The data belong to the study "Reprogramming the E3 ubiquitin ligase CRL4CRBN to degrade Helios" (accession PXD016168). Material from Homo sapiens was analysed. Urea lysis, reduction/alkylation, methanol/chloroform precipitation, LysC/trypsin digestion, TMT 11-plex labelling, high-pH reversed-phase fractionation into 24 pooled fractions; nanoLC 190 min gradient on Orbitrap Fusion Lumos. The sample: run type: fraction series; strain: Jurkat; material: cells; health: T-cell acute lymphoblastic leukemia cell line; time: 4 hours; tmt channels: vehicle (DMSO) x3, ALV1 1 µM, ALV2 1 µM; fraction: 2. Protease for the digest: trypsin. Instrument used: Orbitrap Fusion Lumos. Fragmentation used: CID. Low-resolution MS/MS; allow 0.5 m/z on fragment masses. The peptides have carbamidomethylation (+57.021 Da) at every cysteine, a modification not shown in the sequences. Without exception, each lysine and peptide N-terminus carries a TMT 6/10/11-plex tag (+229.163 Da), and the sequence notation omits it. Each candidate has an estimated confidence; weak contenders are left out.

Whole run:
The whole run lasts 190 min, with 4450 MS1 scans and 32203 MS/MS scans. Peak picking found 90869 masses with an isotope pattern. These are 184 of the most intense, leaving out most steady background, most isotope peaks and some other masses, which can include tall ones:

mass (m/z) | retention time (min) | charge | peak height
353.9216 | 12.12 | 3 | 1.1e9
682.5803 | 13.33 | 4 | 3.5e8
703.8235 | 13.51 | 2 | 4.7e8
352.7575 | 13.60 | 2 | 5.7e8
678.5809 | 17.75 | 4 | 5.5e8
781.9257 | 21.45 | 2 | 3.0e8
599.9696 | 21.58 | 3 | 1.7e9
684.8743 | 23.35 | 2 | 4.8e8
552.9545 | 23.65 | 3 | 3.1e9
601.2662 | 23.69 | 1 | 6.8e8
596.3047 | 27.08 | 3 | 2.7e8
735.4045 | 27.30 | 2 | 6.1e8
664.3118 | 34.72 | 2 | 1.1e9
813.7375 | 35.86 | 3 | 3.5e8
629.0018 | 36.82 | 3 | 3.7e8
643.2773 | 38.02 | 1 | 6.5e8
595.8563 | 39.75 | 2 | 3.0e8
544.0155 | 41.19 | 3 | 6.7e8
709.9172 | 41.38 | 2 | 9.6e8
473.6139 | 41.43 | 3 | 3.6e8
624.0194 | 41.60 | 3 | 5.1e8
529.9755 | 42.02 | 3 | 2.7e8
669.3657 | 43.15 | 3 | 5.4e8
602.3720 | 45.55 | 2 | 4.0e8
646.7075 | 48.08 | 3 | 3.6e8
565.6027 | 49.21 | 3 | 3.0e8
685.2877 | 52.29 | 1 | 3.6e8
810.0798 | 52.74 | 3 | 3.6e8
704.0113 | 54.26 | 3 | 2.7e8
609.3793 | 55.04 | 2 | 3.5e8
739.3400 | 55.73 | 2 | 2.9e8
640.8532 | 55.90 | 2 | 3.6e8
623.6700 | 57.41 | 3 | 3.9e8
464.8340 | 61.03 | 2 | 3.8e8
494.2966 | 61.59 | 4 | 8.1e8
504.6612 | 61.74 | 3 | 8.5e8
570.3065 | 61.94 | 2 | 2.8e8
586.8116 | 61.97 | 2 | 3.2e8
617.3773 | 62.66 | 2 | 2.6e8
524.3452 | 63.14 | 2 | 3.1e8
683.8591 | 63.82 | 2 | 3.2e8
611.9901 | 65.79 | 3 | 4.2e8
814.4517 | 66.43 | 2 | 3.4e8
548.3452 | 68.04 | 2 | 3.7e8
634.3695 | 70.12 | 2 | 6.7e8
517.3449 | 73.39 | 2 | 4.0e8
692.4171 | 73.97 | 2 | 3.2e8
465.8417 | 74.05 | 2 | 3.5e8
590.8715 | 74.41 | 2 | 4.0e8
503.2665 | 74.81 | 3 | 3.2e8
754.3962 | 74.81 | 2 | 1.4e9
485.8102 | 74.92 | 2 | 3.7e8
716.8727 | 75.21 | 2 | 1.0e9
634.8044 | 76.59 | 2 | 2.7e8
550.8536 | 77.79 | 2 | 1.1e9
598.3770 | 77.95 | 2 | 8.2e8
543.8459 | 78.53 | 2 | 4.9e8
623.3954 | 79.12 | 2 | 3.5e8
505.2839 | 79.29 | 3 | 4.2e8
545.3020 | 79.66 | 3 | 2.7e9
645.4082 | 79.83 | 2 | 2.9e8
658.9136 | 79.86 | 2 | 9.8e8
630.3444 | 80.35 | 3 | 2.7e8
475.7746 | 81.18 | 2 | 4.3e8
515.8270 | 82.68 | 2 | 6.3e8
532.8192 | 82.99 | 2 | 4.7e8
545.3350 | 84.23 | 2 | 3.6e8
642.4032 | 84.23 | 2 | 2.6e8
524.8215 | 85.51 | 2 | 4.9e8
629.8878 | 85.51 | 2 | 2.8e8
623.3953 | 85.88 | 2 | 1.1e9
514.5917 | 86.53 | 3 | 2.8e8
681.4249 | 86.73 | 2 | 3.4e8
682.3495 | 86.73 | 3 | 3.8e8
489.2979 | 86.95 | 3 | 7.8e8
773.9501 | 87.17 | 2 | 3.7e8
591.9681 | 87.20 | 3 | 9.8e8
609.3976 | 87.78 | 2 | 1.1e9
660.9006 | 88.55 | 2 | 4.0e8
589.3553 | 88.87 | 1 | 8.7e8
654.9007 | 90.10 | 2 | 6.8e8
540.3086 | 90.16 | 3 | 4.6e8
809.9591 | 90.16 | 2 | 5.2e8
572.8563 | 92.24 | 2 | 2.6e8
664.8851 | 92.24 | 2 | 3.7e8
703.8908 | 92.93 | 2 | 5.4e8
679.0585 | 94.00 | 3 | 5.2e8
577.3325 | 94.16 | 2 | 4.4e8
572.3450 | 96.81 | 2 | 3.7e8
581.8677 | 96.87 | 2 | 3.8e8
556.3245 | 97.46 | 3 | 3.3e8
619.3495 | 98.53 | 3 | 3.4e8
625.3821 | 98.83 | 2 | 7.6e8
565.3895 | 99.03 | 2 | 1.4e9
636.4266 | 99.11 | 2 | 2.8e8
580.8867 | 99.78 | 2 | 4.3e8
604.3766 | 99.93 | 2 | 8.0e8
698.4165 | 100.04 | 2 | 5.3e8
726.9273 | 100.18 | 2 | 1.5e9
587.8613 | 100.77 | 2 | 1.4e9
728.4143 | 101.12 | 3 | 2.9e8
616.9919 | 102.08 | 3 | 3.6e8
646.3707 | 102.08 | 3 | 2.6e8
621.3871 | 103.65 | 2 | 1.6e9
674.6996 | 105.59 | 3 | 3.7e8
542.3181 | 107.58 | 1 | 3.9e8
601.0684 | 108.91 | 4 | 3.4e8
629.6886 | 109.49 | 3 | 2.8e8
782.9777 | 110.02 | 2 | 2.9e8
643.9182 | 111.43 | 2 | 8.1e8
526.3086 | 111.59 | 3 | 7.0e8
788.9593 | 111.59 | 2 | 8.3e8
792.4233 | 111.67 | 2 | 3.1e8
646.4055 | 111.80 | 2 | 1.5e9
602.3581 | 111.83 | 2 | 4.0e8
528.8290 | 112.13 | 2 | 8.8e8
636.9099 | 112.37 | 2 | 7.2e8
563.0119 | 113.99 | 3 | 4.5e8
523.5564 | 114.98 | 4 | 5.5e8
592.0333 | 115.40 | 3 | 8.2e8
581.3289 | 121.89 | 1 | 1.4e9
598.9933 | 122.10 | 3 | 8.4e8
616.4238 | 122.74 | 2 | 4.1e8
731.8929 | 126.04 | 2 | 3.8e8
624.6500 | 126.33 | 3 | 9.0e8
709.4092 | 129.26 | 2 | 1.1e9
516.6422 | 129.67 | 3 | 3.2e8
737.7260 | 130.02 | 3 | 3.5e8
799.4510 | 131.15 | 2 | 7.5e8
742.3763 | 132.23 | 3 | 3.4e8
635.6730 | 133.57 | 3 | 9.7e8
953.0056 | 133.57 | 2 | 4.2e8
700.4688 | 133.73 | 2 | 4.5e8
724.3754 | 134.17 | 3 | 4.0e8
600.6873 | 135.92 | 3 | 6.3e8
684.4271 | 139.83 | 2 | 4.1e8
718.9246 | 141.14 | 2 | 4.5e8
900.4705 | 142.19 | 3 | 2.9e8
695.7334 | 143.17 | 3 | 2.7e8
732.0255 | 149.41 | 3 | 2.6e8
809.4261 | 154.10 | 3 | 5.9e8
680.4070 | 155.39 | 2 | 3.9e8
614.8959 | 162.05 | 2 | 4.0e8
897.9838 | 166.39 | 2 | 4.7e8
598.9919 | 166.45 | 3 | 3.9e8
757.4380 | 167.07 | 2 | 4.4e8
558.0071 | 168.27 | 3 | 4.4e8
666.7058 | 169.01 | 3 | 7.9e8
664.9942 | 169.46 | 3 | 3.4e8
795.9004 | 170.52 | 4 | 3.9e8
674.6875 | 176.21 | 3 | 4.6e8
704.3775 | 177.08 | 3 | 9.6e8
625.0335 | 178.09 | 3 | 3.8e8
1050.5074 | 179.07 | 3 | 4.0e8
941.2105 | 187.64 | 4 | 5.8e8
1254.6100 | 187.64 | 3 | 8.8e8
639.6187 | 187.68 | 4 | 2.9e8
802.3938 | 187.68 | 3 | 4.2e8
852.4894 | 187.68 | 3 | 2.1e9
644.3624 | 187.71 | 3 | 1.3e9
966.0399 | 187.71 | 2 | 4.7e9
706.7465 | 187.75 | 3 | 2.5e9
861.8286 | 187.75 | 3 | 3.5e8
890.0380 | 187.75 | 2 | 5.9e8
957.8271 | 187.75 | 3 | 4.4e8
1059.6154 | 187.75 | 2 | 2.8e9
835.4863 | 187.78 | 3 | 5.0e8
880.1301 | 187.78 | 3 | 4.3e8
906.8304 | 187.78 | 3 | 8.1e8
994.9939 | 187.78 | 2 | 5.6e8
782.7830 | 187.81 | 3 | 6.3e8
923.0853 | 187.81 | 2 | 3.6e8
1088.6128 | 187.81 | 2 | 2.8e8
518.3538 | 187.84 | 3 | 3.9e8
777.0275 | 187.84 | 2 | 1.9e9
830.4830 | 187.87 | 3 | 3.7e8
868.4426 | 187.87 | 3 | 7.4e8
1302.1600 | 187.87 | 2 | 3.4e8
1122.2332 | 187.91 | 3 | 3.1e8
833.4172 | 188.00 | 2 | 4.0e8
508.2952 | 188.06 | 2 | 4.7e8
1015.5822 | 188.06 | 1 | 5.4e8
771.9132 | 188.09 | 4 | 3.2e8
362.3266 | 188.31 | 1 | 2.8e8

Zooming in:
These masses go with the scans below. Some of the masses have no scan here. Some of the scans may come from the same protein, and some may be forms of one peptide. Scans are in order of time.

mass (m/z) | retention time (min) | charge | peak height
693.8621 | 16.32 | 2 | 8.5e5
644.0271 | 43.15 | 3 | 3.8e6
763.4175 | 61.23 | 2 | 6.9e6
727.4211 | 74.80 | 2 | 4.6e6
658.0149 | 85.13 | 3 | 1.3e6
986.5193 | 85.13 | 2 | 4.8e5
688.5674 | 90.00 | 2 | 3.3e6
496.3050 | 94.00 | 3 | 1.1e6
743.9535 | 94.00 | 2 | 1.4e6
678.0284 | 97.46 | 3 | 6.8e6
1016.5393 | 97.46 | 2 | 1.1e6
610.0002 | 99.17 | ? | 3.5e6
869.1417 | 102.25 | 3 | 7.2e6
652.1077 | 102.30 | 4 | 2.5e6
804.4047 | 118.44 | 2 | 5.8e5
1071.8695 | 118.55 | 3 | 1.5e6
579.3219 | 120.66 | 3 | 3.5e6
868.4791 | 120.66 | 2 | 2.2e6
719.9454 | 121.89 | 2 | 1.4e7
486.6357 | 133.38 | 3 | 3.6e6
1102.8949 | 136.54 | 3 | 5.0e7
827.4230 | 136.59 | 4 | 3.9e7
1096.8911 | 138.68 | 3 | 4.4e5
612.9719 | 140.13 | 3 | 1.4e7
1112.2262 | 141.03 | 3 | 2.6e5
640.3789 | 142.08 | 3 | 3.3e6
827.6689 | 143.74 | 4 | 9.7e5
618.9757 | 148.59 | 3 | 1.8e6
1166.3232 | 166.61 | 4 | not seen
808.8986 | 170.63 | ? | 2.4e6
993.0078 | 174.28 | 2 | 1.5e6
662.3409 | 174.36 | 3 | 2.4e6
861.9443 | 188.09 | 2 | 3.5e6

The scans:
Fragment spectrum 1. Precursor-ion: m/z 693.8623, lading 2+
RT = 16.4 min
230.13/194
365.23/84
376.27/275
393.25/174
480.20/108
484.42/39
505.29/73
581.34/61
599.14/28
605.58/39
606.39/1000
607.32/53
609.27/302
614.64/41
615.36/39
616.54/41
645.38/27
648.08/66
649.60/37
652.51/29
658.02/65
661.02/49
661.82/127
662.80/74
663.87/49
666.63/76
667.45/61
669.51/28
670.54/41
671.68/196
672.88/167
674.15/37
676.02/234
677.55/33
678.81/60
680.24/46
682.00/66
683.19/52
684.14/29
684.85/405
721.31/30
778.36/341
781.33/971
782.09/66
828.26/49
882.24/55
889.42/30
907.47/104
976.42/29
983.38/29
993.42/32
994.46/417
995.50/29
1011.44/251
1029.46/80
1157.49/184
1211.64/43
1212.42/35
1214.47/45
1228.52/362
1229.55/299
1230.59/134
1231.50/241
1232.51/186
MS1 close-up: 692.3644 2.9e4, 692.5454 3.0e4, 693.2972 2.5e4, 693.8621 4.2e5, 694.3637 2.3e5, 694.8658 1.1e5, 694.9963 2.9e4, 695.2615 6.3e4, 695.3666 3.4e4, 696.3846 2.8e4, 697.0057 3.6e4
Likeliest peptide: YSEGDTEK
Certainty: 0.99
Assignments: a1 (365.23) | y1 (376.27) | b1 (393.25) | b2 (480.20) | y2 (505.29) | a3 (581.34) | y3 (606.39) | y3 isotope (607.32) | b3 (609.27) | precursor-H2O++ (684.85) | y4 (721.31) | y5 (778.36) | b5 (781.33) | y6-H2O (889.42) | y6 (907.47) | y7-H2O (976.42) | b7-H2O (993.42) | y7 (994.46) | y7 isotope (995.50) | b7 (1011.44)

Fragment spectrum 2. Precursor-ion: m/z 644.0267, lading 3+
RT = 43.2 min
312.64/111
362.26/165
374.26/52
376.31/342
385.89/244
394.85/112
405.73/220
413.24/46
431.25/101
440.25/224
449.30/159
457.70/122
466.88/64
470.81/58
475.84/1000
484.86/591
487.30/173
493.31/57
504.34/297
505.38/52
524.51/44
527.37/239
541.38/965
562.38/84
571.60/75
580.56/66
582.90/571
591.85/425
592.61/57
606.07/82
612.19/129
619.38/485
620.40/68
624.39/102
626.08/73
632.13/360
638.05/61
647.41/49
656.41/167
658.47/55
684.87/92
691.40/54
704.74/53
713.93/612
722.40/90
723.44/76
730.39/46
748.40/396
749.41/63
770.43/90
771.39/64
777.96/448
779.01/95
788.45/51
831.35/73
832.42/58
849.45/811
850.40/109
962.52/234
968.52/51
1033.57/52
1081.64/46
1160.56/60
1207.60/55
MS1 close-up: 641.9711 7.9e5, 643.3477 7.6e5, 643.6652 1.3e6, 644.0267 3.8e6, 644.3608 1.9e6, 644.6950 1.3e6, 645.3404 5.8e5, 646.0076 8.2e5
Likeliest peptide: GSIHVSSAITEDQK
Certainty: 0.99
Assignments: b4++ (312.64) | b5++ (362.26) | b2 (374.26) | y1 (376.31) | b6++ (405.73) | b7-H2O++ (440.25) | b7++ (449.30) | b8-H2O++ (475.84) | b8++ (484.86) | b3 (487.30) | y2 (504.34) | y2 isotope (505.38) | b9++ (541.38) | b10-H2O++ (582.90) | b10++ (591.85) | y3 (619.38) | y3 isotope (620.40) | b4 (624.39) | b11-H2O++ (647.41) | b11++ (656.41) | b12++ (713.93) | y11++ (722.40) | b5 (723.44) | y4-H2O (730.39) | y4 (748.40) | y4 isotope (749.41) | b13++ (777.96) | y5-H2O (831.35) | y5 (849.45) | y5 isotope (850.40) | y6 (962.52) | b8 (968.52) | y7 (1033.57) | b9 (1081.64) | y9 (1207.60)

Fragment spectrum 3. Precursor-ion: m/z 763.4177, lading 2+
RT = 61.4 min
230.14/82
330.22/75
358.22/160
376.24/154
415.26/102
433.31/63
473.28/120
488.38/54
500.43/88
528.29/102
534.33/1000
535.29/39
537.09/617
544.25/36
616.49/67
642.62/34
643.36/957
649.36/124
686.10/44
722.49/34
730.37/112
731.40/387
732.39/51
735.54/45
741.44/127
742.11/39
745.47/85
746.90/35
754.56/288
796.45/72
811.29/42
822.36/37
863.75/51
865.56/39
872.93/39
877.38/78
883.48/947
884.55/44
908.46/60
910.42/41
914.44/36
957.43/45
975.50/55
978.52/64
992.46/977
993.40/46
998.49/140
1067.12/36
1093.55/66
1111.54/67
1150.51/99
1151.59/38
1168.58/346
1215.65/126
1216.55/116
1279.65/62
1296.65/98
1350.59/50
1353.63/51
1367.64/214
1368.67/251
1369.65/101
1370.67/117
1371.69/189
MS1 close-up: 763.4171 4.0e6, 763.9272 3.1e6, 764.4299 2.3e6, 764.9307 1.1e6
Likeliest peptide: QGLDSFDTGK
Certainty: 0.99
Assignments: a1 (330.22) | b1 (358.22) | y1 (376.24) | b2 (415.26) | y2 (433.31) | b3 (528.29) | y3 (534.33) | y3 isotope (535.29) | b4 (643.36) | y4 (649.36) | b5 (730.37) | precursor-H2O++ (754.56) | y5 (796.45) | y6-H2O (865.56) | b6 (877.38) | y6 (883.48) | y6 isotope (884.55) | b7-NH3 (975.50) | b7 (992.46) | b7 isotope (993.40) | y7 (998.49) | y8 (1111.54) | b9 (1150.51) | y9 (1168.58)

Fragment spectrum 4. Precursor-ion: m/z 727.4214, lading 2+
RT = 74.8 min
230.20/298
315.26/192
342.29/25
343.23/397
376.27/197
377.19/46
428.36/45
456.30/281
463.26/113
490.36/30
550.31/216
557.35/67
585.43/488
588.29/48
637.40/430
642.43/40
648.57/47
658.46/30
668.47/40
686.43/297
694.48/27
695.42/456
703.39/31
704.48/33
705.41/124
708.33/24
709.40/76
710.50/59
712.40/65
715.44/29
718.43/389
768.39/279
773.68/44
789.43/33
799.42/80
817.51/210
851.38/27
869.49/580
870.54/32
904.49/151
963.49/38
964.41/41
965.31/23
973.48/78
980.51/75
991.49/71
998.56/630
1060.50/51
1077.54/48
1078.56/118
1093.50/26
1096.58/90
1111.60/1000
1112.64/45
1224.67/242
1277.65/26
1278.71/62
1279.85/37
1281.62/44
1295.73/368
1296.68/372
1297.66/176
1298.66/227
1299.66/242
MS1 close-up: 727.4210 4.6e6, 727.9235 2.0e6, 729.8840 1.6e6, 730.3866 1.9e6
Likeliest peptide: IIETMSSSK
Certainty: 0.99
Assignments: a1 (315.26) | b1 (343.23) | y1 (376.27) | y1 isotope (377.19) | a2 (428.36) | b2 (456.30) | y2 (463.26) | y3 (550.31) | a3 (557.35) | b3 (585.43) | y4 (637.40) | a4 (658.46) | b4-H2O (668.47) | b4 (686.43) | precursor-H2O++ (718.43) | y5 (768.39) | a5 (789.43) | b5-H2O (799.42) | b5 (817.51) | y6-H2O (851.38) | y6 (869.49) | y6 isotope (870.54) | b6 (904.49) | b7-H2O (973.48) | y7-H2O (980.51) | b7 (991.49) | y7 (998.56) | b8-H2O (1060.50) | b8 (1078.56) | y8-H2O (1093.50) | y8 (1111.60) | y8 isotope (1112.64)

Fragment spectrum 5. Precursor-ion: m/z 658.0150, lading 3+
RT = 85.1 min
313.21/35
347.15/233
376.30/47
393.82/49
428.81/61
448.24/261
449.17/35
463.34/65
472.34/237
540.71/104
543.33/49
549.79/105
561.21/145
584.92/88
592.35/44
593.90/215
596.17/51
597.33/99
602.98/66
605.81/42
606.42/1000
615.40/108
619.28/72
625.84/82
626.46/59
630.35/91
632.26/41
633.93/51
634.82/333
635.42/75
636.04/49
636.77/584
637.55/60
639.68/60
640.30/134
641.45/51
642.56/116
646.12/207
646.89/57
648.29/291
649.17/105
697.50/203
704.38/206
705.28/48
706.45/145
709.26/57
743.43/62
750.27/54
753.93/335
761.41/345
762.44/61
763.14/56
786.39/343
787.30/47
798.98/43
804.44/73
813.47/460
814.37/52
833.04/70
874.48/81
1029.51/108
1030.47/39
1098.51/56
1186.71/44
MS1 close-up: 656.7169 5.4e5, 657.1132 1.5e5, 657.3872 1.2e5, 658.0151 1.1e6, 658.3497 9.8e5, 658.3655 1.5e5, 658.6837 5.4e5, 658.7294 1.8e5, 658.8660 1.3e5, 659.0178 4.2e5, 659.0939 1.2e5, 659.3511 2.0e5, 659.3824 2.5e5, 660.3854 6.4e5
Likeliest peptide: QQGNEPSQILSLTGDR
Certainty: 0.99
Assignments: y3 (347.15) | y4 (448.24) | y4 isotope (449.17) | b8-H2O++ (540.71) | b8++ (549.79) | y5 (561.21) | y11-H2O++ (584.92) | y11++ (593.90) | b9-H2O++ (597.33) | b9++ (606.42) | y6-H2O (630.35) | b4-NH3 (640.30) | b4-NH3 isotope (641.45) | y6 (648.29) | y6 isotope (649.17) | b11-H2O++ (697.50) | b11++ or y13-H2O++ (706.45) | y7-H2O (743.43) | b12-H2O++ (753.93) | y7 (761.41) | y7 isotope (762.44) | b5 (786.39) | b5 isotope (787.30) | b13-H2O++ (804.44) | b13++ (813.47) | b14-H2O++ (833.04) | y8 (874.48) | b8 (1098.51) | y11 (1186.71)

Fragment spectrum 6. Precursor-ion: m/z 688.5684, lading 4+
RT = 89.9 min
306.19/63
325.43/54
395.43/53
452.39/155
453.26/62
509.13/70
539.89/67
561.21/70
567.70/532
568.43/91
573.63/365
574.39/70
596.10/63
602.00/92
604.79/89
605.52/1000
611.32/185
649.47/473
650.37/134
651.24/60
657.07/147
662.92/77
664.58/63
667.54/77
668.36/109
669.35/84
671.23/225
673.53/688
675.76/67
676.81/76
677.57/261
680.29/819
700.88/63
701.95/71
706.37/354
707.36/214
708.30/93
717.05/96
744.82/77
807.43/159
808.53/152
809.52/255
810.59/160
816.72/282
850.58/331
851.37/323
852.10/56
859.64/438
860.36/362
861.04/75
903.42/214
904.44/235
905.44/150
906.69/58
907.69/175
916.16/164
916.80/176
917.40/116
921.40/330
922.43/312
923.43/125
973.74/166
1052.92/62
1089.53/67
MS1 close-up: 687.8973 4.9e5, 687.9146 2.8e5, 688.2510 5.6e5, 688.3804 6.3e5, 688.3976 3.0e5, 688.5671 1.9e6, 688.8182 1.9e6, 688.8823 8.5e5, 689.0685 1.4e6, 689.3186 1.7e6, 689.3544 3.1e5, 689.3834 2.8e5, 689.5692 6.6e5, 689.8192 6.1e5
Likeliest peptide: none found

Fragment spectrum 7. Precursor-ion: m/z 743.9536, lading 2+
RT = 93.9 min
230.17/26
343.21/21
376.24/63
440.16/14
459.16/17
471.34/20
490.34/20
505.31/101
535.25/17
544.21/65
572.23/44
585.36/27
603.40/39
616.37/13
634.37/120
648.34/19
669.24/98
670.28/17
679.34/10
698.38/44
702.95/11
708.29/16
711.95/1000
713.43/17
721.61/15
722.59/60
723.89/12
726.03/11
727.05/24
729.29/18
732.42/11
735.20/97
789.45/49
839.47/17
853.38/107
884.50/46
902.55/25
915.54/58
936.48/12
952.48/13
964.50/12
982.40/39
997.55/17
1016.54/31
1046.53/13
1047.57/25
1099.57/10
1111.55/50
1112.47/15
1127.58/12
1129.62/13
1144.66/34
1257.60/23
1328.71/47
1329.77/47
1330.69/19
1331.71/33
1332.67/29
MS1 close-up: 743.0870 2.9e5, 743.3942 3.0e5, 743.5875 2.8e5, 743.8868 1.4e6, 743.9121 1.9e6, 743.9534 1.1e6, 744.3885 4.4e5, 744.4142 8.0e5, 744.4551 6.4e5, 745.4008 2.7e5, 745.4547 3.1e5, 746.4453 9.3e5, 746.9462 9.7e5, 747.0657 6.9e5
Likeliest peptide: LQNLGELNK
Certainty: 0.99
Assignments: b1 (343.21) | y1 (376.24) | b2 (471.34) | y2 (490.34) | y3 (603.40) | b4 (698.38) | precursor-H2O++ (735.20) | y5 (789.45) | y6 (902.55) | b7 (997.55) | y7 (1016.54) | b8 (1111.55) | b8 isotope (1112.47) | y8 (1144.66)

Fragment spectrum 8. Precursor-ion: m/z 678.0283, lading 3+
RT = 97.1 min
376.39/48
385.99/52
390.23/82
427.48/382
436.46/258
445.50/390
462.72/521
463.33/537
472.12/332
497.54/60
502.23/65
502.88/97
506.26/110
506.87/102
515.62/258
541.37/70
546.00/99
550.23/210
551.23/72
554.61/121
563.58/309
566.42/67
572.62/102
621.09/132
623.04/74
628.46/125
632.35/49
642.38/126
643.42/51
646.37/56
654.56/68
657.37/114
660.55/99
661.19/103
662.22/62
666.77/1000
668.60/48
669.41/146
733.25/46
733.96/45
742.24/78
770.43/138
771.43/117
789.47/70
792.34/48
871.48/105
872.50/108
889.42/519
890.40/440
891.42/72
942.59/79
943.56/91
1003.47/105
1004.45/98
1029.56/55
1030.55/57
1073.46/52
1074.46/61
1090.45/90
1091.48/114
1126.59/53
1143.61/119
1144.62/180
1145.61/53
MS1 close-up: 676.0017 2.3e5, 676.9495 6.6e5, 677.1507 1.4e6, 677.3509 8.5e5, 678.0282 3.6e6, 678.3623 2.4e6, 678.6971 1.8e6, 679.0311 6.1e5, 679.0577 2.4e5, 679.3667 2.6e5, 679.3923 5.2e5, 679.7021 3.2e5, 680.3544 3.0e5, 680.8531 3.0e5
Likeliest peptide: IVSLQTASNPIECSQR
Certainty: 0.95
Assignments: y3 (390.23) | y7++ (445.50) | y8++ (502.23) | b8-H2O++ (506.26) | b8++ (515.62) | y9++ (546.00) | y4 (550.23) | y4 isotope (551.23) | b9-H2O++ (563.58) | b10++ (621.09) | b4 (642.38) | b4 isotope (643.42) | y5-H2O (661.19) | b5 (770.43) | y6 (792.34) | b6 (871.48) | y7 (889.42) | b7 (942.59) | y8 (1003.47) | b8 (1029.56) | y9-NH3 (1073.46) | y9 (1090.45) | b9-NH3 (1126.59) | b9 (1143.61)

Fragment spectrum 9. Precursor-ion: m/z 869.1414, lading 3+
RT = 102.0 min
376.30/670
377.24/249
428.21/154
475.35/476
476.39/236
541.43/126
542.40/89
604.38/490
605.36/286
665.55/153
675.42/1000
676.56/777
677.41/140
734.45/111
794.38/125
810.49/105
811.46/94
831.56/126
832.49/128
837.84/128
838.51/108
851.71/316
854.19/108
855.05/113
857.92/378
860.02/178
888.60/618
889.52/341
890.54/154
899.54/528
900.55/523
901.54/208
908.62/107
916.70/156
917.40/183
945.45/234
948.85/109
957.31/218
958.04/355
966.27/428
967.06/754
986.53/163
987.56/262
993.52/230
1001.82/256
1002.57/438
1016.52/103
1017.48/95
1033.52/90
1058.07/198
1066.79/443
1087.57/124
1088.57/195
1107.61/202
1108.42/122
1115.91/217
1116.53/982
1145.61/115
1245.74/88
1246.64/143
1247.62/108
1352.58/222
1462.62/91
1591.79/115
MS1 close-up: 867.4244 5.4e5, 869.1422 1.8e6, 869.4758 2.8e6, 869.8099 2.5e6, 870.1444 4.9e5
Likeliest peptide: VVLGDSVSTGTTDQQGGVAEVK
Certainty: 0.99
Assignments: y1 (376.30) | b2 (428.21) | y2 (475.35) | b3 (541.43) | y3 (604.38) | y4 (675.42) | y14++ (810.49) | y6 (831.56) | y15++ (854.19) | y7 (888.60) | y7 isotope (889.52) | b7 (899.54) | b17++ (916.70) | b18++ (966.27) | b8 (986.53) | b19++ (1001.82) | y8 (1016.52) | b9 (1087.57) | b21++ (1115.91) | b11 (1245.74)

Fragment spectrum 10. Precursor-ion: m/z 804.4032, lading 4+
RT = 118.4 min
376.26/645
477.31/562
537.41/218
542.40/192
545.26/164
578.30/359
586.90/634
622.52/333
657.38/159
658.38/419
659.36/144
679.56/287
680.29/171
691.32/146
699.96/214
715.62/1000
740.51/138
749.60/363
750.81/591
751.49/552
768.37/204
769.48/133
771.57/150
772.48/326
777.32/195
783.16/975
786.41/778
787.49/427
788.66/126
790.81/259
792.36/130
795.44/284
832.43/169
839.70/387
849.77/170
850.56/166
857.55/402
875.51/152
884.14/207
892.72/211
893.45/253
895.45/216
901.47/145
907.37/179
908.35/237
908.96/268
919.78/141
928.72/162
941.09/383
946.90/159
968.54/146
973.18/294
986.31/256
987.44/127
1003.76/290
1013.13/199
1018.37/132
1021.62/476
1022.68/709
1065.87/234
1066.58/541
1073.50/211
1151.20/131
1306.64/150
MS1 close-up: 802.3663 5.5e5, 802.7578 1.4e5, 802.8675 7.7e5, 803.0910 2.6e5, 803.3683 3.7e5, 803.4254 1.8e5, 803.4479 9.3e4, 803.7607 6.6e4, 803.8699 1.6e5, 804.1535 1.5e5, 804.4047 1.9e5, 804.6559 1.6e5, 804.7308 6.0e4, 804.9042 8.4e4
Likeliest peptide: TDVIQGDDVADAASEVEVSSTSETTTK at M+1
Certainty: 0.99
Assignments: y1 (376.26) | y2 (477.31) | y8++ (542.40) | b3 (545.26) | y3 (578.30) | b4 (658.38) | b4 isotope (659.36) | y11++ (699.96) | y12++ (749.60) | b13++ (750.81) | b5 (786.41) | b5 isotope (787.49) | y14++ (857.55) | y15++ (893.45) | y6 (895.45) | b16++ (908.35) | y16++ (928.72) | b17++ (973.18) | y17++ (986.31) | y18++ (1021.62) | b18++ (1022.68) | b8 (1073.50) | b21-H2O++ (1151.20)

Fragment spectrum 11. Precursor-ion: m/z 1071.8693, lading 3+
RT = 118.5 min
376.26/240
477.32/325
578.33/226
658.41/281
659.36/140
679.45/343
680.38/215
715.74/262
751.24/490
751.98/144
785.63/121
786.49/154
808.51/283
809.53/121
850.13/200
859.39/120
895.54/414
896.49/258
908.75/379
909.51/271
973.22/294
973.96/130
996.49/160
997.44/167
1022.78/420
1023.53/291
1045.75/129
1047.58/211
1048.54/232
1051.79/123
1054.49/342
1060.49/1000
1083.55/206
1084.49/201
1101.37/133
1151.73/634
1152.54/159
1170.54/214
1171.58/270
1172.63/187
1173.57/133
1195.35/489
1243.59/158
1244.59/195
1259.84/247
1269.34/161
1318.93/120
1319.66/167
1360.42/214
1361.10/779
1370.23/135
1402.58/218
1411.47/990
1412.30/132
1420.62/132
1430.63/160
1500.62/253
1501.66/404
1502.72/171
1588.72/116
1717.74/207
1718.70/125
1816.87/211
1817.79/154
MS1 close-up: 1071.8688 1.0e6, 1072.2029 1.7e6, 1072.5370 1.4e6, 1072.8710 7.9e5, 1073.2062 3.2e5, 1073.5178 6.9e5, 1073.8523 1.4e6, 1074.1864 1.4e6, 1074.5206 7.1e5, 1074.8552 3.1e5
Likeliest peptide: TDVIQGDDVADAASEVEVSSTSETTTK
Certainty: 0.99
Assignments: y1 (376.26) | y2 (477.32) | y3 (578.33) | b4 (658.41) | b4 isotope (659.36) | y4 (679.45) | b13++ (751.24) | b14-H2O++ (785.63) | b5 (786.49) | y5 (808.51) | y5 isotope (809.53) | b15-H2O++ (850.13) | b15++ (859.39) | y6 (895.54) | y6 isotope (896.49) | b16++ (908.75) | b17++ (973.22) | y7 (996.49) | b18++ (1022.78) | y8 (1083.55) | y9 (1170.54) | b10 (1243.59) | b24++ (1318.93) | b13 (1500.62)

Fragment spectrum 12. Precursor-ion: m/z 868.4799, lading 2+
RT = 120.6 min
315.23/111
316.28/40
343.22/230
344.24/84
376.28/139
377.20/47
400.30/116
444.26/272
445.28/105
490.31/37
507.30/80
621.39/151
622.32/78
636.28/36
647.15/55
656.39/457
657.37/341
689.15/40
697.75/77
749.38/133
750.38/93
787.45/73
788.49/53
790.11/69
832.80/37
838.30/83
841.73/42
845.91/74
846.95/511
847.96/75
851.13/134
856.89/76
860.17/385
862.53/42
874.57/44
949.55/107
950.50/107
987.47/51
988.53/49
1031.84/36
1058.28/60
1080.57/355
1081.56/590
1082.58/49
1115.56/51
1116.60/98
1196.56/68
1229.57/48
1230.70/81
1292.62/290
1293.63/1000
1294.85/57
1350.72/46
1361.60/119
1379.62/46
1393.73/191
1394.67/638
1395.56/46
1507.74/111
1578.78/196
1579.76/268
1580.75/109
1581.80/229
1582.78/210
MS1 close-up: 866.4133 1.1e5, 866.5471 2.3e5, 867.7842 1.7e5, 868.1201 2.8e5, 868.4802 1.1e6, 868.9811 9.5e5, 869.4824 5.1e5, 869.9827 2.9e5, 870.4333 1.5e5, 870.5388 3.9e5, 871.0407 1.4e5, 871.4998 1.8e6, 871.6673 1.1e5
Likeliest peptide: ITPDMSLQNMK
Certainty: 0.99
Assignments: a1 (315.23) | b1 (343.22) | y1 (376.28) | y1 isotope (377.20) | b2 (444.26) | b2 isotope (445.28) | y2-NH3 (490.31) | y2 (507.30) | y3 (621.39) | y3 isotope (622.32) | b4 (656.39) | y4 (749.38) | b5 (787.45) | y5 (862.53) | b6 (874.57) | y6 (949.55) | b7 (987.47) | y7 (1080.57) | b8 (1115.56) | b9 (1229.57) | y9 (1292.62) | y10 (1393.73)

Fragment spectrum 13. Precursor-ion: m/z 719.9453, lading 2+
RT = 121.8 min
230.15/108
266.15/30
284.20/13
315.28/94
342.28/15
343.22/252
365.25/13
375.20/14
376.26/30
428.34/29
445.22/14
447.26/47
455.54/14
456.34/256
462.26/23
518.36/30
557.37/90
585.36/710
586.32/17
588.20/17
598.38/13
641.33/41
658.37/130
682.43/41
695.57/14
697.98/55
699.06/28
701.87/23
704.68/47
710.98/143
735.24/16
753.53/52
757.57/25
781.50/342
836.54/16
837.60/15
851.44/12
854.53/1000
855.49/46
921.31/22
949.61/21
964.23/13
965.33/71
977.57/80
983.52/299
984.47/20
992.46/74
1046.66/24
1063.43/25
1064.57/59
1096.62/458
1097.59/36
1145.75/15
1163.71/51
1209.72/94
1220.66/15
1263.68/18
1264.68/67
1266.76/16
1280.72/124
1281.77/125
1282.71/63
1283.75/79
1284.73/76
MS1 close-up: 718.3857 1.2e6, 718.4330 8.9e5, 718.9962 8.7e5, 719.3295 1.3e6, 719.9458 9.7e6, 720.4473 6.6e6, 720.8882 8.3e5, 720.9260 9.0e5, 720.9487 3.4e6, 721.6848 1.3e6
Likeliest peptide: LLEPVPVSVTR
Certainty: 0.99
Assignments: a1 (315.28) | b1 (343.22) | y3 (375.20) | a2 (428.34) | b2 (456.34) | y4 (462.26) | a3 (557.37) | b3 (585.36) | b3 isotope (586.32) | y6-NH3 (641.33) | y6 (658.37) | b4 (682.43) | precursor-H2O++ (710.98) | a5 (753.53) | y7 (757.57) | b5 (781.50) | y8 (854.53) | y8 isotope (855.49) | a7 (949.61) | b7 (977.57) | y9 (983.52) | y9 isotope (984.47) | b8-H2O (1046.66) | b8 (1064.57) | y10 (1096.62) | y10 isotope (1097.59) | b9 (1163.71) | b10 (1264.68)

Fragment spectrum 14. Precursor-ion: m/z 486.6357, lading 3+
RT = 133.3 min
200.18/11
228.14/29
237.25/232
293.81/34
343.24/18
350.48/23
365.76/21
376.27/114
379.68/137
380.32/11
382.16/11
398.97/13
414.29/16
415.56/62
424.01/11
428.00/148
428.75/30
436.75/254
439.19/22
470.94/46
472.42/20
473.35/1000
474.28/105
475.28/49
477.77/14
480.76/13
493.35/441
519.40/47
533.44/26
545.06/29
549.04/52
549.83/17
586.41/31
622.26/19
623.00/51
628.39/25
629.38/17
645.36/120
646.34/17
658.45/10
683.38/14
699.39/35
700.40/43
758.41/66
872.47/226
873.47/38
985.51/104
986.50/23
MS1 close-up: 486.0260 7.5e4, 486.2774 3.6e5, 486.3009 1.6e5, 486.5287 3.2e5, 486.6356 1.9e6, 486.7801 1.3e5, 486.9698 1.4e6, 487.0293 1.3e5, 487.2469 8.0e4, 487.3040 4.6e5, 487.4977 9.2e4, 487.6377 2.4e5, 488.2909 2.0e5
Likeliest peptide: IMGNLNLPK
Certainty: 0.99
Assignments: y2++ (237.25) | y3++ (293.81) | b1 (343.24) | y1 (376.27) | b5++ (379.68) | b6-H2O++ (428.00) | b6++ (436.75) | y2 (473.35) | y3 (586.41) | b4-NH3 (628.39) | b4 (645.36) | b4 isotope (646.34) | y4 (700.40) | b5 (758.41) | b6 (872.47) | b6 isotope (873.47) | b7 (985.51) | b7 isotope (986.50)

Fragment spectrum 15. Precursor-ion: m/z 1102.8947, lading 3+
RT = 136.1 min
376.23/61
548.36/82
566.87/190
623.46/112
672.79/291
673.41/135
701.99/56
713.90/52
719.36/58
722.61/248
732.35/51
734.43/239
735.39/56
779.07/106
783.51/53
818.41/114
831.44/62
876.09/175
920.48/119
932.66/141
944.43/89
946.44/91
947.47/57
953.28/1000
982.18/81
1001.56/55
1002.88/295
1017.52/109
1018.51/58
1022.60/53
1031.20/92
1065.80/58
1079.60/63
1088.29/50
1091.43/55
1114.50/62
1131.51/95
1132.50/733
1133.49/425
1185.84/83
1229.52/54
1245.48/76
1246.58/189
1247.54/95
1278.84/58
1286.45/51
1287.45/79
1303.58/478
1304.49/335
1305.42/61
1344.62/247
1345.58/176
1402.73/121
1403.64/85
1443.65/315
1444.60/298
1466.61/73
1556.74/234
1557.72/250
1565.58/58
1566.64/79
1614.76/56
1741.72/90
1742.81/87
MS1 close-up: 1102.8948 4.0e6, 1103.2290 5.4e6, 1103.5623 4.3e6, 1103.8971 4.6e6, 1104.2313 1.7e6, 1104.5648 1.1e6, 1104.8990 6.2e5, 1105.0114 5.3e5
Likeliest peptide: CISEVQANNVVLGQYVGNPDGEGEATK
Certainty: 0.99
Assignments: y1 (376.23) | y3 (548.36) | y9++ (566.87) | b9++ (623.46) | b10++ (672.79) | y12++ (701.99) | b4 (719.36) | y5 (734.43) | y5 isotope (735.39) | b12++ (779.07) | y13++ (783.51) | b5 (818.41) | y15++ (876.09) | y7 (920.48) | y16++ (932.66) | b6 (946.44) | b6 isotope (947.47) | b15++ (953.28) | y17++ (982.18) | b16++ (1002.88) | b7 (1017.52) | b17++ (1031.20) | b8 (1131.51) | y9 (1132.50) | y9 isotope (1133.49) | y10-NH3 (1229.52) | y10 (1246.58) | y10 isotope (1247.54) | y11 (1303.58) | y11 isotope (1304.49) | b10 (1344.62) | b10 isotope (1345.58) | y12 or y25++ (1402.73) | b11 (1443.65) | b11 isotope (1444.60) | b12 (1556.74) | b12 isotope (1557.72)

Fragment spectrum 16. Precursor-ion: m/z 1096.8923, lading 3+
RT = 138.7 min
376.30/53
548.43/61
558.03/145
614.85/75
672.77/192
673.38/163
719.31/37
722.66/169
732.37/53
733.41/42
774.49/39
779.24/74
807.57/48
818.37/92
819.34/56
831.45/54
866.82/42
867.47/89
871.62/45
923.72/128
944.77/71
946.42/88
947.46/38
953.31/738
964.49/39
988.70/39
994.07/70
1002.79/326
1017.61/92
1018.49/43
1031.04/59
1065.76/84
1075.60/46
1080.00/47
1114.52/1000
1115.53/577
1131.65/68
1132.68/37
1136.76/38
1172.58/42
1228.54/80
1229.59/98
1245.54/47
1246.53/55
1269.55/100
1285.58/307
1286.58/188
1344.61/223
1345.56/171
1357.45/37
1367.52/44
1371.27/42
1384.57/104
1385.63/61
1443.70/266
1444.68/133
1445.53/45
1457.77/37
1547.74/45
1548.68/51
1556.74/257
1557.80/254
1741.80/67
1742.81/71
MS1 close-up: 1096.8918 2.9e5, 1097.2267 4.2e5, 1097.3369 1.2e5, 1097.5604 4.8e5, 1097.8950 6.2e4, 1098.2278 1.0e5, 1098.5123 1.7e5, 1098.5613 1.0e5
Likeliest peptide: unknown

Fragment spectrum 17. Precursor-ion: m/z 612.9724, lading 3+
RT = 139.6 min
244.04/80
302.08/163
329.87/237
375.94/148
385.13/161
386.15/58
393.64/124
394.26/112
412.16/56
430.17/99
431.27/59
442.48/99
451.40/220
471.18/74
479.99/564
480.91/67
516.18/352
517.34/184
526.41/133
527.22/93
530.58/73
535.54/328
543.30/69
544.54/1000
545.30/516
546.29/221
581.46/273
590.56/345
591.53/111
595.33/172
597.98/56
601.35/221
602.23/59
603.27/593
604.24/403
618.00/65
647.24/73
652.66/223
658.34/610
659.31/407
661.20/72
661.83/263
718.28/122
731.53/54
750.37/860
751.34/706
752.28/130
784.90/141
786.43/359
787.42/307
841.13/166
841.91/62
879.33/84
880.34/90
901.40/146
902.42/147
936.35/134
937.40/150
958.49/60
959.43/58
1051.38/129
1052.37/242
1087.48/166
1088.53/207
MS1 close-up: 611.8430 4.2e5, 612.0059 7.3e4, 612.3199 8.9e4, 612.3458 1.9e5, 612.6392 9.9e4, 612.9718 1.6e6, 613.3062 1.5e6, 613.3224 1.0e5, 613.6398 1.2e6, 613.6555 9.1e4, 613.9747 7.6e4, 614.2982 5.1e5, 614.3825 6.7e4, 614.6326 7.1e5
Likeliest peptide: DSLLQDGEFSMD(-h2o)LR
Certainty: 0.60
Also possible: DSLLQDGEFS(-h2o)MDLR, probability 0.25
The fragments leave the site open.
Assignments under the best match: b4++ (329.87) | y6++ (375.94) | y3 (385.13) | y3 isotope (386.15) | b6++ (451.40) | b7++ (479.99) | y4 (516.18) | y9++ (526.41) | b8-H2O++ (535.54) | b8++ (544.54) | y10++ (590.56) | y5 (603.27) | b9++ (618.00) | y11++ (647.24) | b4 (658.34) | b10++ (661.20) | y6 (750.37) | b5 (786.43) | y7 (879.33) | b6 (901.40) | y8 (936.35) | b7 (958.49) | y9 (1051.38) | b8 (1087.48)

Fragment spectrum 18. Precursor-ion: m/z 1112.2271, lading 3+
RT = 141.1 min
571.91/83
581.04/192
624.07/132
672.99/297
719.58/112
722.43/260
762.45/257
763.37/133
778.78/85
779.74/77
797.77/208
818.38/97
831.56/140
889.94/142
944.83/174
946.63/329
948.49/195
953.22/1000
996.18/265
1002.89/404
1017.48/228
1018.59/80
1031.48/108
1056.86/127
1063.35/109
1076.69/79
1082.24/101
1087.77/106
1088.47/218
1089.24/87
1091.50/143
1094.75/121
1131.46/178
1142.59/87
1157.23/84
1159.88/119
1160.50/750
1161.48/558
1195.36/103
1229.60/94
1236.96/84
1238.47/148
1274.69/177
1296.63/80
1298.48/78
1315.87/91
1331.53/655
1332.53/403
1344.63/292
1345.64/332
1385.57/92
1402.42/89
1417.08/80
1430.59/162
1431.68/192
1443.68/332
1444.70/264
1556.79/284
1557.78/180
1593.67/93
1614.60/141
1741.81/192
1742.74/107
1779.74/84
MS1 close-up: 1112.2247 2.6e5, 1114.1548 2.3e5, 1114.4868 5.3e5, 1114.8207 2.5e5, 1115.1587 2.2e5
Relative to scan 15, the neutral mass is about 28.00 Da heavier. Recurring here: scan 15's b7, b8, b10, b11, b12, b15++, b16++ and b17++. Moved by the same mass: scan 15's y5 to 762.45, y7 to 948.49, y9 to 1160.50, y10 to 1274.69, y11 to 1331.53.
Likeliest peptide: CISEVQANNVVLGQYVGNPDGEGEAT(fo)K
Certainty: 0.85
Assignments: y5 (762.45) | y5 isotope (763.37) | y13++ (797.77) | b5 (818.38) | y15++ (889.94) | y16++ (946.63) | y7 (948.49) | b15++ (953.22) | y17++ (996.18) | b16++ (1002.89) | b7 (1017.48) | b7 isotope (1018.59) | b17++ (1031.48) | y8 (1063.35) | b18++ (1088.47) | b8 (1131.46) | y9-H2O (1142.59) | y20++ (1159.88) | y9 (1160.50) | y9 isotope (1161.48) | y21++ (1195.36) | y10 (1274.69) | b23++ (1315.87) | y11 (1331.53) | y11 isotope (1332.53) | b10 (1344.63) | y25++ (1417.08) | y12 (1430.59) | b11 (1443.68) | b11 isotope (1444.70) | b12 (1556.79) | b12 isotope (1557.78) | y13 (1593.67) | b14 (1741.81) | b14 isotope (1742.74)

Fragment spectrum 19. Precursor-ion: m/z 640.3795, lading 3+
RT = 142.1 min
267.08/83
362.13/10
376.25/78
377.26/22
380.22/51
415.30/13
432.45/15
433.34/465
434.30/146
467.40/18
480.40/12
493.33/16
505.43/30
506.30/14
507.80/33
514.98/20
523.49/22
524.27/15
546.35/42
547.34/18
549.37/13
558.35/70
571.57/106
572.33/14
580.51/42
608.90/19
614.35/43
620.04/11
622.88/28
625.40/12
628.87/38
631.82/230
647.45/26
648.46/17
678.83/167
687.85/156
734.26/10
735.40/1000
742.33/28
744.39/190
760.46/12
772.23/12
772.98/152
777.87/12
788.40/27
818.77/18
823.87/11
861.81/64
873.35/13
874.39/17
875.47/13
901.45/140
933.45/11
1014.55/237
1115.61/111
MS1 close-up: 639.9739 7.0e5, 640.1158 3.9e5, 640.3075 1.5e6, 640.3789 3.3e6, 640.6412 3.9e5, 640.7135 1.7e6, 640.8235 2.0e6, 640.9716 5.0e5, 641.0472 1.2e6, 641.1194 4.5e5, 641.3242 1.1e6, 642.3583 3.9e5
Likeliest peptide: ETGNINTSLLTLGK
Certainty: 0.99
Assignments: y1 (376.25) | y1 isotope (377.26) | y2 (433.34) | y2 isotope (434.30) | y3 (546.35) | y3 isotope (547.34) | b9-H2O++ (571.57) | b9++ (580.51) | b4-NH3 (614.35) | y4 (647.45) | b11-H2O++ or b11-NH3++ (678.83) | b11++ (687.85) | b12-H2O++ (735.40) | b5 (744.39)

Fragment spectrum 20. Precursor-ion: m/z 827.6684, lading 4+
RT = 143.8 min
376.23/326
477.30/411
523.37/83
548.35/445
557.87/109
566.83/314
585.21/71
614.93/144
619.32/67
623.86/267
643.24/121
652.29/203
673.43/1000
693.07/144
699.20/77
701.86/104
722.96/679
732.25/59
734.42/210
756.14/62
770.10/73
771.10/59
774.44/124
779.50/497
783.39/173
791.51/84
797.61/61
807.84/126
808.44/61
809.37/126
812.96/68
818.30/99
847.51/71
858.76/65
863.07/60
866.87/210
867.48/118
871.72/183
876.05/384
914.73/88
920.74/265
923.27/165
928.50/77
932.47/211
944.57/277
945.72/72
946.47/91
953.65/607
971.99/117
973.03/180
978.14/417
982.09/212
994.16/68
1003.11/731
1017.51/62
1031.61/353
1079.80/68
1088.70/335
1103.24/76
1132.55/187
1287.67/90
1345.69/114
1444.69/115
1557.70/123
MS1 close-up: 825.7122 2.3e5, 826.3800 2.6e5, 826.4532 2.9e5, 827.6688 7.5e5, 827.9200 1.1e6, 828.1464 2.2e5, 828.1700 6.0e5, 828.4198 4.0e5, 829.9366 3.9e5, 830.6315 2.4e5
Against scan 15, the neutral mass is about 0.98 Da heavier. Shared peaks include that scan's y1, y3, y5, y12++, y13++, y15++, y16++ and y17++.
Likeliest peptide: CISEVQAN(deam)NVVLGQYVGNPDGEGEATK
Certainty: 0.50
Also possible: CISEVQANN(deam)VVLGQYVGNPDGEGEATK, probability 0.45
The fragments leave the site open.
Assignments under the best match: y1 (376.23) | y2 (477.30) | y3 (548.35) | y9++ or b8++ (566.83) | y10++ or b9++ (623.86) | y11++ (652.29) | b10++ (673.43) | y12++ (701.86) | b11++ (722.96) | y5 (734.42) | y13-H2O++ (774.44) | b12++ (779.50) | y13++ (783.39) | b13++ (807.84) | b5 (818.30) | y14++ (847.51) | b14-H2O++ (863.07) | y15-H2O++ (866.87) | y15++ (876.05) | b6-H2O (928.50) | y16++ (932.47) | b15-H2O++ (944.57) | b6 (946.47) | b15++ (953.65) | y17-H2O++ (973.03) | y17++ (982.09) | b16-H2O++ (994.16) | b16++ (1003.11) | y18++ or b17++ (1031.61) | y19++ or b18++ (1088.70) | y9 or b8 (1132.55) | b22++ (1287.67) | b10 (1345.69) | b11 (1444.69) | b12 (1557.70)

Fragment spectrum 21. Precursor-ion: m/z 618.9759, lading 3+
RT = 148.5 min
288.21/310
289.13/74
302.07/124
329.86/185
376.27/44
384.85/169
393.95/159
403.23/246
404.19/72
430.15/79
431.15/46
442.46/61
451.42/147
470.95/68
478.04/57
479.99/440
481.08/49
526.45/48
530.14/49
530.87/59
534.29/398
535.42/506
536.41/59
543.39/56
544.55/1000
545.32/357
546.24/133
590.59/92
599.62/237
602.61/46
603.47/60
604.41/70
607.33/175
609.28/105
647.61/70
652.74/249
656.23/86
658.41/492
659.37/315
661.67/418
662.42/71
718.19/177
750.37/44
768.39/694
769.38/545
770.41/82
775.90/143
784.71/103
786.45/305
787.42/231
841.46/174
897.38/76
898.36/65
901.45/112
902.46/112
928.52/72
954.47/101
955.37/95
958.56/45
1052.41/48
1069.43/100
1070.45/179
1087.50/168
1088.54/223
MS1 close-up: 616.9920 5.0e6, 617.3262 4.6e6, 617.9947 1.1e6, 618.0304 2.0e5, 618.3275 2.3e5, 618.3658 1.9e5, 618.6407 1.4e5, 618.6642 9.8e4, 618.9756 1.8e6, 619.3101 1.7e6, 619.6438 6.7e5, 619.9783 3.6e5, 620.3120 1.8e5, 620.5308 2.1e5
Likeliest peptide: DSLLQDGEFSMDLR
Certainty: 0.99
Assignments: y2 (288.21) | b4++ (329.86) | y6++ (384.85) | y3 (403.23) | b6++ (451.42) | b7-H2O++ (470.95) | b7++ (479.99) | y4 (534.29) | y9++ (535.42) | b8++ (544.55) | y10++ (599.62) | y11++ (656.23) | b4 (658.41) | b10++ (661.67) | y6-H2O (750.37) | y6 (768.39) | b12++ (784.71) | b5 (786.45) | y7 (897.38) | b6 (901.45) | y8 (954.47) | b7 (958.56) | y9-NH3 (1052.41) | y9 (1069.43) | b8 (1087.50)

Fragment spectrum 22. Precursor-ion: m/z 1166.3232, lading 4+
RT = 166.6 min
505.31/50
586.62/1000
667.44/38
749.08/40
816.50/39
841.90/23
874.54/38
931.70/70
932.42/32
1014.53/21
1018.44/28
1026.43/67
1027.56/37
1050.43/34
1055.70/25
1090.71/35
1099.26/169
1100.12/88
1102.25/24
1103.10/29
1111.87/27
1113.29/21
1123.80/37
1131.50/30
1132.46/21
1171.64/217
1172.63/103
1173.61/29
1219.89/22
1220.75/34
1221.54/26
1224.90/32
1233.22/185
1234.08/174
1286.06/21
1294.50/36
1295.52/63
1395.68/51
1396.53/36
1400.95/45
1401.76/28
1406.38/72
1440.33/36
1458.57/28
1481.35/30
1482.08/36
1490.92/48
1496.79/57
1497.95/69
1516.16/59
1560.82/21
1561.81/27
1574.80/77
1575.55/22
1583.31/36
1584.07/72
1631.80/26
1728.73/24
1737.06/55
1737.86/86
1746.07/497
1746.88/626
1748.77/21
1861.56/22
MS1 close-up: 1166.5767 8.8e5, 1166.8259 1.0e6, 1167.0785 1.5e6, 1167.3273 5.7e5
Likeliest peptide: DGQNWTSLYTHVDDCSLNEPGSTATWPLDPPKDEK at M+1
Certainty: 0.55
Also possible: DGQNWTSLYTHVDDCSLN(deam)EPGSTATWPLDPPKDEK, probability 0.20
The 1 Da shift has two readings: isotope or deamidation.
Assignments under the best match: y2 (505.31) | y6++ (586.62) | y9++ (749.08) | b12++ (816.50) | b7 (1018.44) | y16++ (1099.26) | b8 (1131.50) | b8 isotope (1132.46) | y6 (1171.64) | y6 isotope (1172.63) | y18++ (1220.75) | b19++ (1233.22) | b9 (1294.50) | b10 (1395.68) | b10 isotope (1396.53) | y21++ (1400.95) | y9 (1496.79) | b26++ (1583.31) | b13-H2O (1728.73) | b29++ (1746.07) | b13 (1746.88)

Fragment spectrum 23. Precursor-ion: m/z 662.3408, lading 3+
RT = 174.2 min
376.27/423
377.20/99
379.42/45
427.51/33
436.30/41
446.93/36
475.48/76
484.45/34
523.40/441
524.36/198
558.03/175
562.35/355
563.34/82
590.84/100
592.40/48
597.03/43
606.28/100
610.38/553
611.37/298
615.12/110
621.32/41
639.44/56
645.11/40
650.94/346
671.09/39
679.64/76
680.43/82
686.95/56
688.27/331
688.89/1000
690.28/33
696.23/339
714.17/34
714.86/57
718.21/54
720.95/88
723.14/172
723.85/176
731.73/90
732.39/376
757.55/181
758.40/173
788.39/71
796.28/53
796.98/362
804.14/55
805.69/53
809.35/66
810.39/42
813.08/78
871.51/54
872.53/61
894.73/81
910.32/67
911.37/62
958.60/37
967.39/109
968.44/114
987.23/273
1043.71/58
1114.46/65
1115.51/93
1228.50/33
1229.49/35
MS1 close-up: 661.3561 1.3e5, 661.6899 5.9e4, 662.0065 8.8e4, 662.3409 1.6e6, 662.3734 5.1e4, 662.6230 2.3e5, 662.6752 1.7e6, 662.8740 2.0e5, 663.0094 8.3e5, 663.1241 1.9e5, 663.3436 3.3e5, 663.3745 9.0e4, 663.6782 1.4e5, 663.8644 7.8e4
Likeliest peptide: FDESTTGFNFSFK
Certainty: 0.99
Assignments: y1 (376.27) | y4++ (379.42) | y5++ (436.30) | b7++ (484.45) | y2 (523.40) | y2 isotope (524.36) | b8++ (558.03) | y3-H2O (592.40) | y3 (610.38) | b9++ (615.12) | b3 (621.32) | y9++ (639.44) | a4 (680.43) | b10++ (688.27) | b4-H2O (690.28) | b11-H2O++ (723.14) | b11++ (731.73) | y4 (757.55) | b5 (809.35) | b5 isotope (810.39) | y5 (871.51) | b6 (910.32) | b7 (967.39) | b8 (1114.46) | b9 (1228.50)

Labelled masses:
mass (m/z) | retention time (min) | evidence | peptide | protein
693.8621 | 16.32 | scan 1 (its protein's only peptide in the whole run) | YSEGDTEK | TTF1 (rests on one peptide)
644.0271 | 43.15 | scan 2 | GSIHVSSAITEDQK | KIF20B
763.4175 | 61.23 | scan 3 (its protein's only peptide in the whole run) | QGLDSFDTGK | ELOA (rests on one peptide)
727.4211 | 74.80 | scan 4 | IIETMSSSK | KIF20B
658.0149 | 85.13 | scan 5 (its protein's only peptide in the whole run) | QQGNEPSQILSLTGDR | NUP43 (rests on one peptide)
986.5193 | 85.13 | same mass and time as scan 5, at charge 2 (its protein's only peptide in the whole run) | QQGNEPSQILSLTGDR | NUP43 (rests on one peptide)
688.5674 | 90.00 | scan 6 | unlabelled | -
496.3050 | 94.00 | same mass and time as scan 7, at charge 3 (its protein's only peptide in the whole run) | LQNLGELNK | SESN1 (rests on one peptide)
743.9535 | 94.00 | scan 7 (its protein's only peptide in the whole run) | LQNLGELNK | SESN1 (rests on one peptide)
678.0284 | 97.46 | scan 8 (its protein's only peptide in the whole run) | IVSLQTASNPIECSQR | NFATC2 (rests on one peptide)
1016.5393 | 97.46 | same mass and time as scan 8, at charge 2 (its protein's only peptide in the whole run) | IVSLQTASNPIECSQR | NFATC2 (rests on one peptide)
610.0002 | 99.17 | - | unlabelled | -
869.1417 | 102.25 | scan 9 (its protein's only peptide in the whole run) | VVLGDSVSTGTTDQQGGVAEVK | CAMLG (rests on one peptide)
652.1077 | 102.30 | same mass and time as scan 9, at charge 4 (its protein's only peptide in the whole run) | VVLGDSVSTGTTDQQGGVAEVK | CAMLG (rests on one peptide)
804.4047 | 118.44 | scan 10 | TDVIQGDDVADAASEVEVSSTSETTTK at M+1 | RGPD1 (or a close relative)
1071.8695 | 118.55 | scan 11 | TDVIQGDDVADAASEVEVSSTSETTTK | RGPD1 (or a close relative)
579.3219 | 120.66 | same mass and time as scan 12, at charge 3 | ITPDMSLQNMK | RGPD1 (or a close relative)
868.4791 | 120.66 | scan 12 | ITPDMSLQNMK | RGPD1 (or a close relative)
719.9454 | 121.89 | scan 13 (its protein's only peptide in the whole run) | LLEPVPVSVTR | AMZ2 (rests on one peptide)
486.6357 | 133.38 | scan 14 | IMGNLNLPK | ETHE1
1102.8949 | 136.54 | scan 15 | CISEVQANNVVLGQYVGNPDGEGEATK | G6PD
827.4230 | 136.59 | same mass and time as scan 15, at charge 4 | CISEVQANNVVLGQYVGNPDGEGEATK | G6PD
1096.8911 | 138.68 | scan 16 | unlabelled | -
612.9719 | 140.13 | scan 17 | DSLLQDGEFSMD(-h2o)LR (site uncertain) | PFN1
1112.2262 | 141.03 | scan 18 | CISEVQANNVVLGQYVGNPDGEGEAT(fo)K | G6PD
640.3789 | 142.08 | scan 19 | ETGNINTSLLTLGK | KIF20B
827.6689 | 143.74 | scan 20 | CISEVQAN(deam)NVVLGQYVGNPDGEGEATK (site uncertain) | G6PD
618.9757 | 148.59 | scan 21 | DSLLQDGEFSMDLR | PFN1
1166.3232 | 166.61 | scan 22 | DGQNWTSLYTHVDDCSLNEPGSTATWPLDPPKDEK at M+1 (uncertain) | HECTD1, if the peptide is right
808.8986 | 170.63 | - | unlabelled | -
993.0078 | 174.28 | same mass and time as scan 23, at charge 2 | FDESTTGFNFSFK | RGPD1 (or a close relative)
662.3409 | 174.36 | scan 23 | FDESTTGFNFSFK | RGPD1 (or a close relative)
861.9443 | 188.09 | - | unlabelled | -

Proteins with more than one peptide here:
- Scans 2, 4 and 19: 3 peptides of Kinesin-like protein KIF20B (KIF20B, Q96Q89). These scans cover residues 399-412, 849-862 and 1751-1759 of its 1820 residues.
- Scans 10, 11, 12 and 23: 3 peptides of RANBP2-like and GRIP domain-containing protein 1 (RGPD1, P0DJD0). These scans cover residues 1269-1281, 1395-1405 and 1489-1515 of its 1748 residues. Each could also come from a close relative.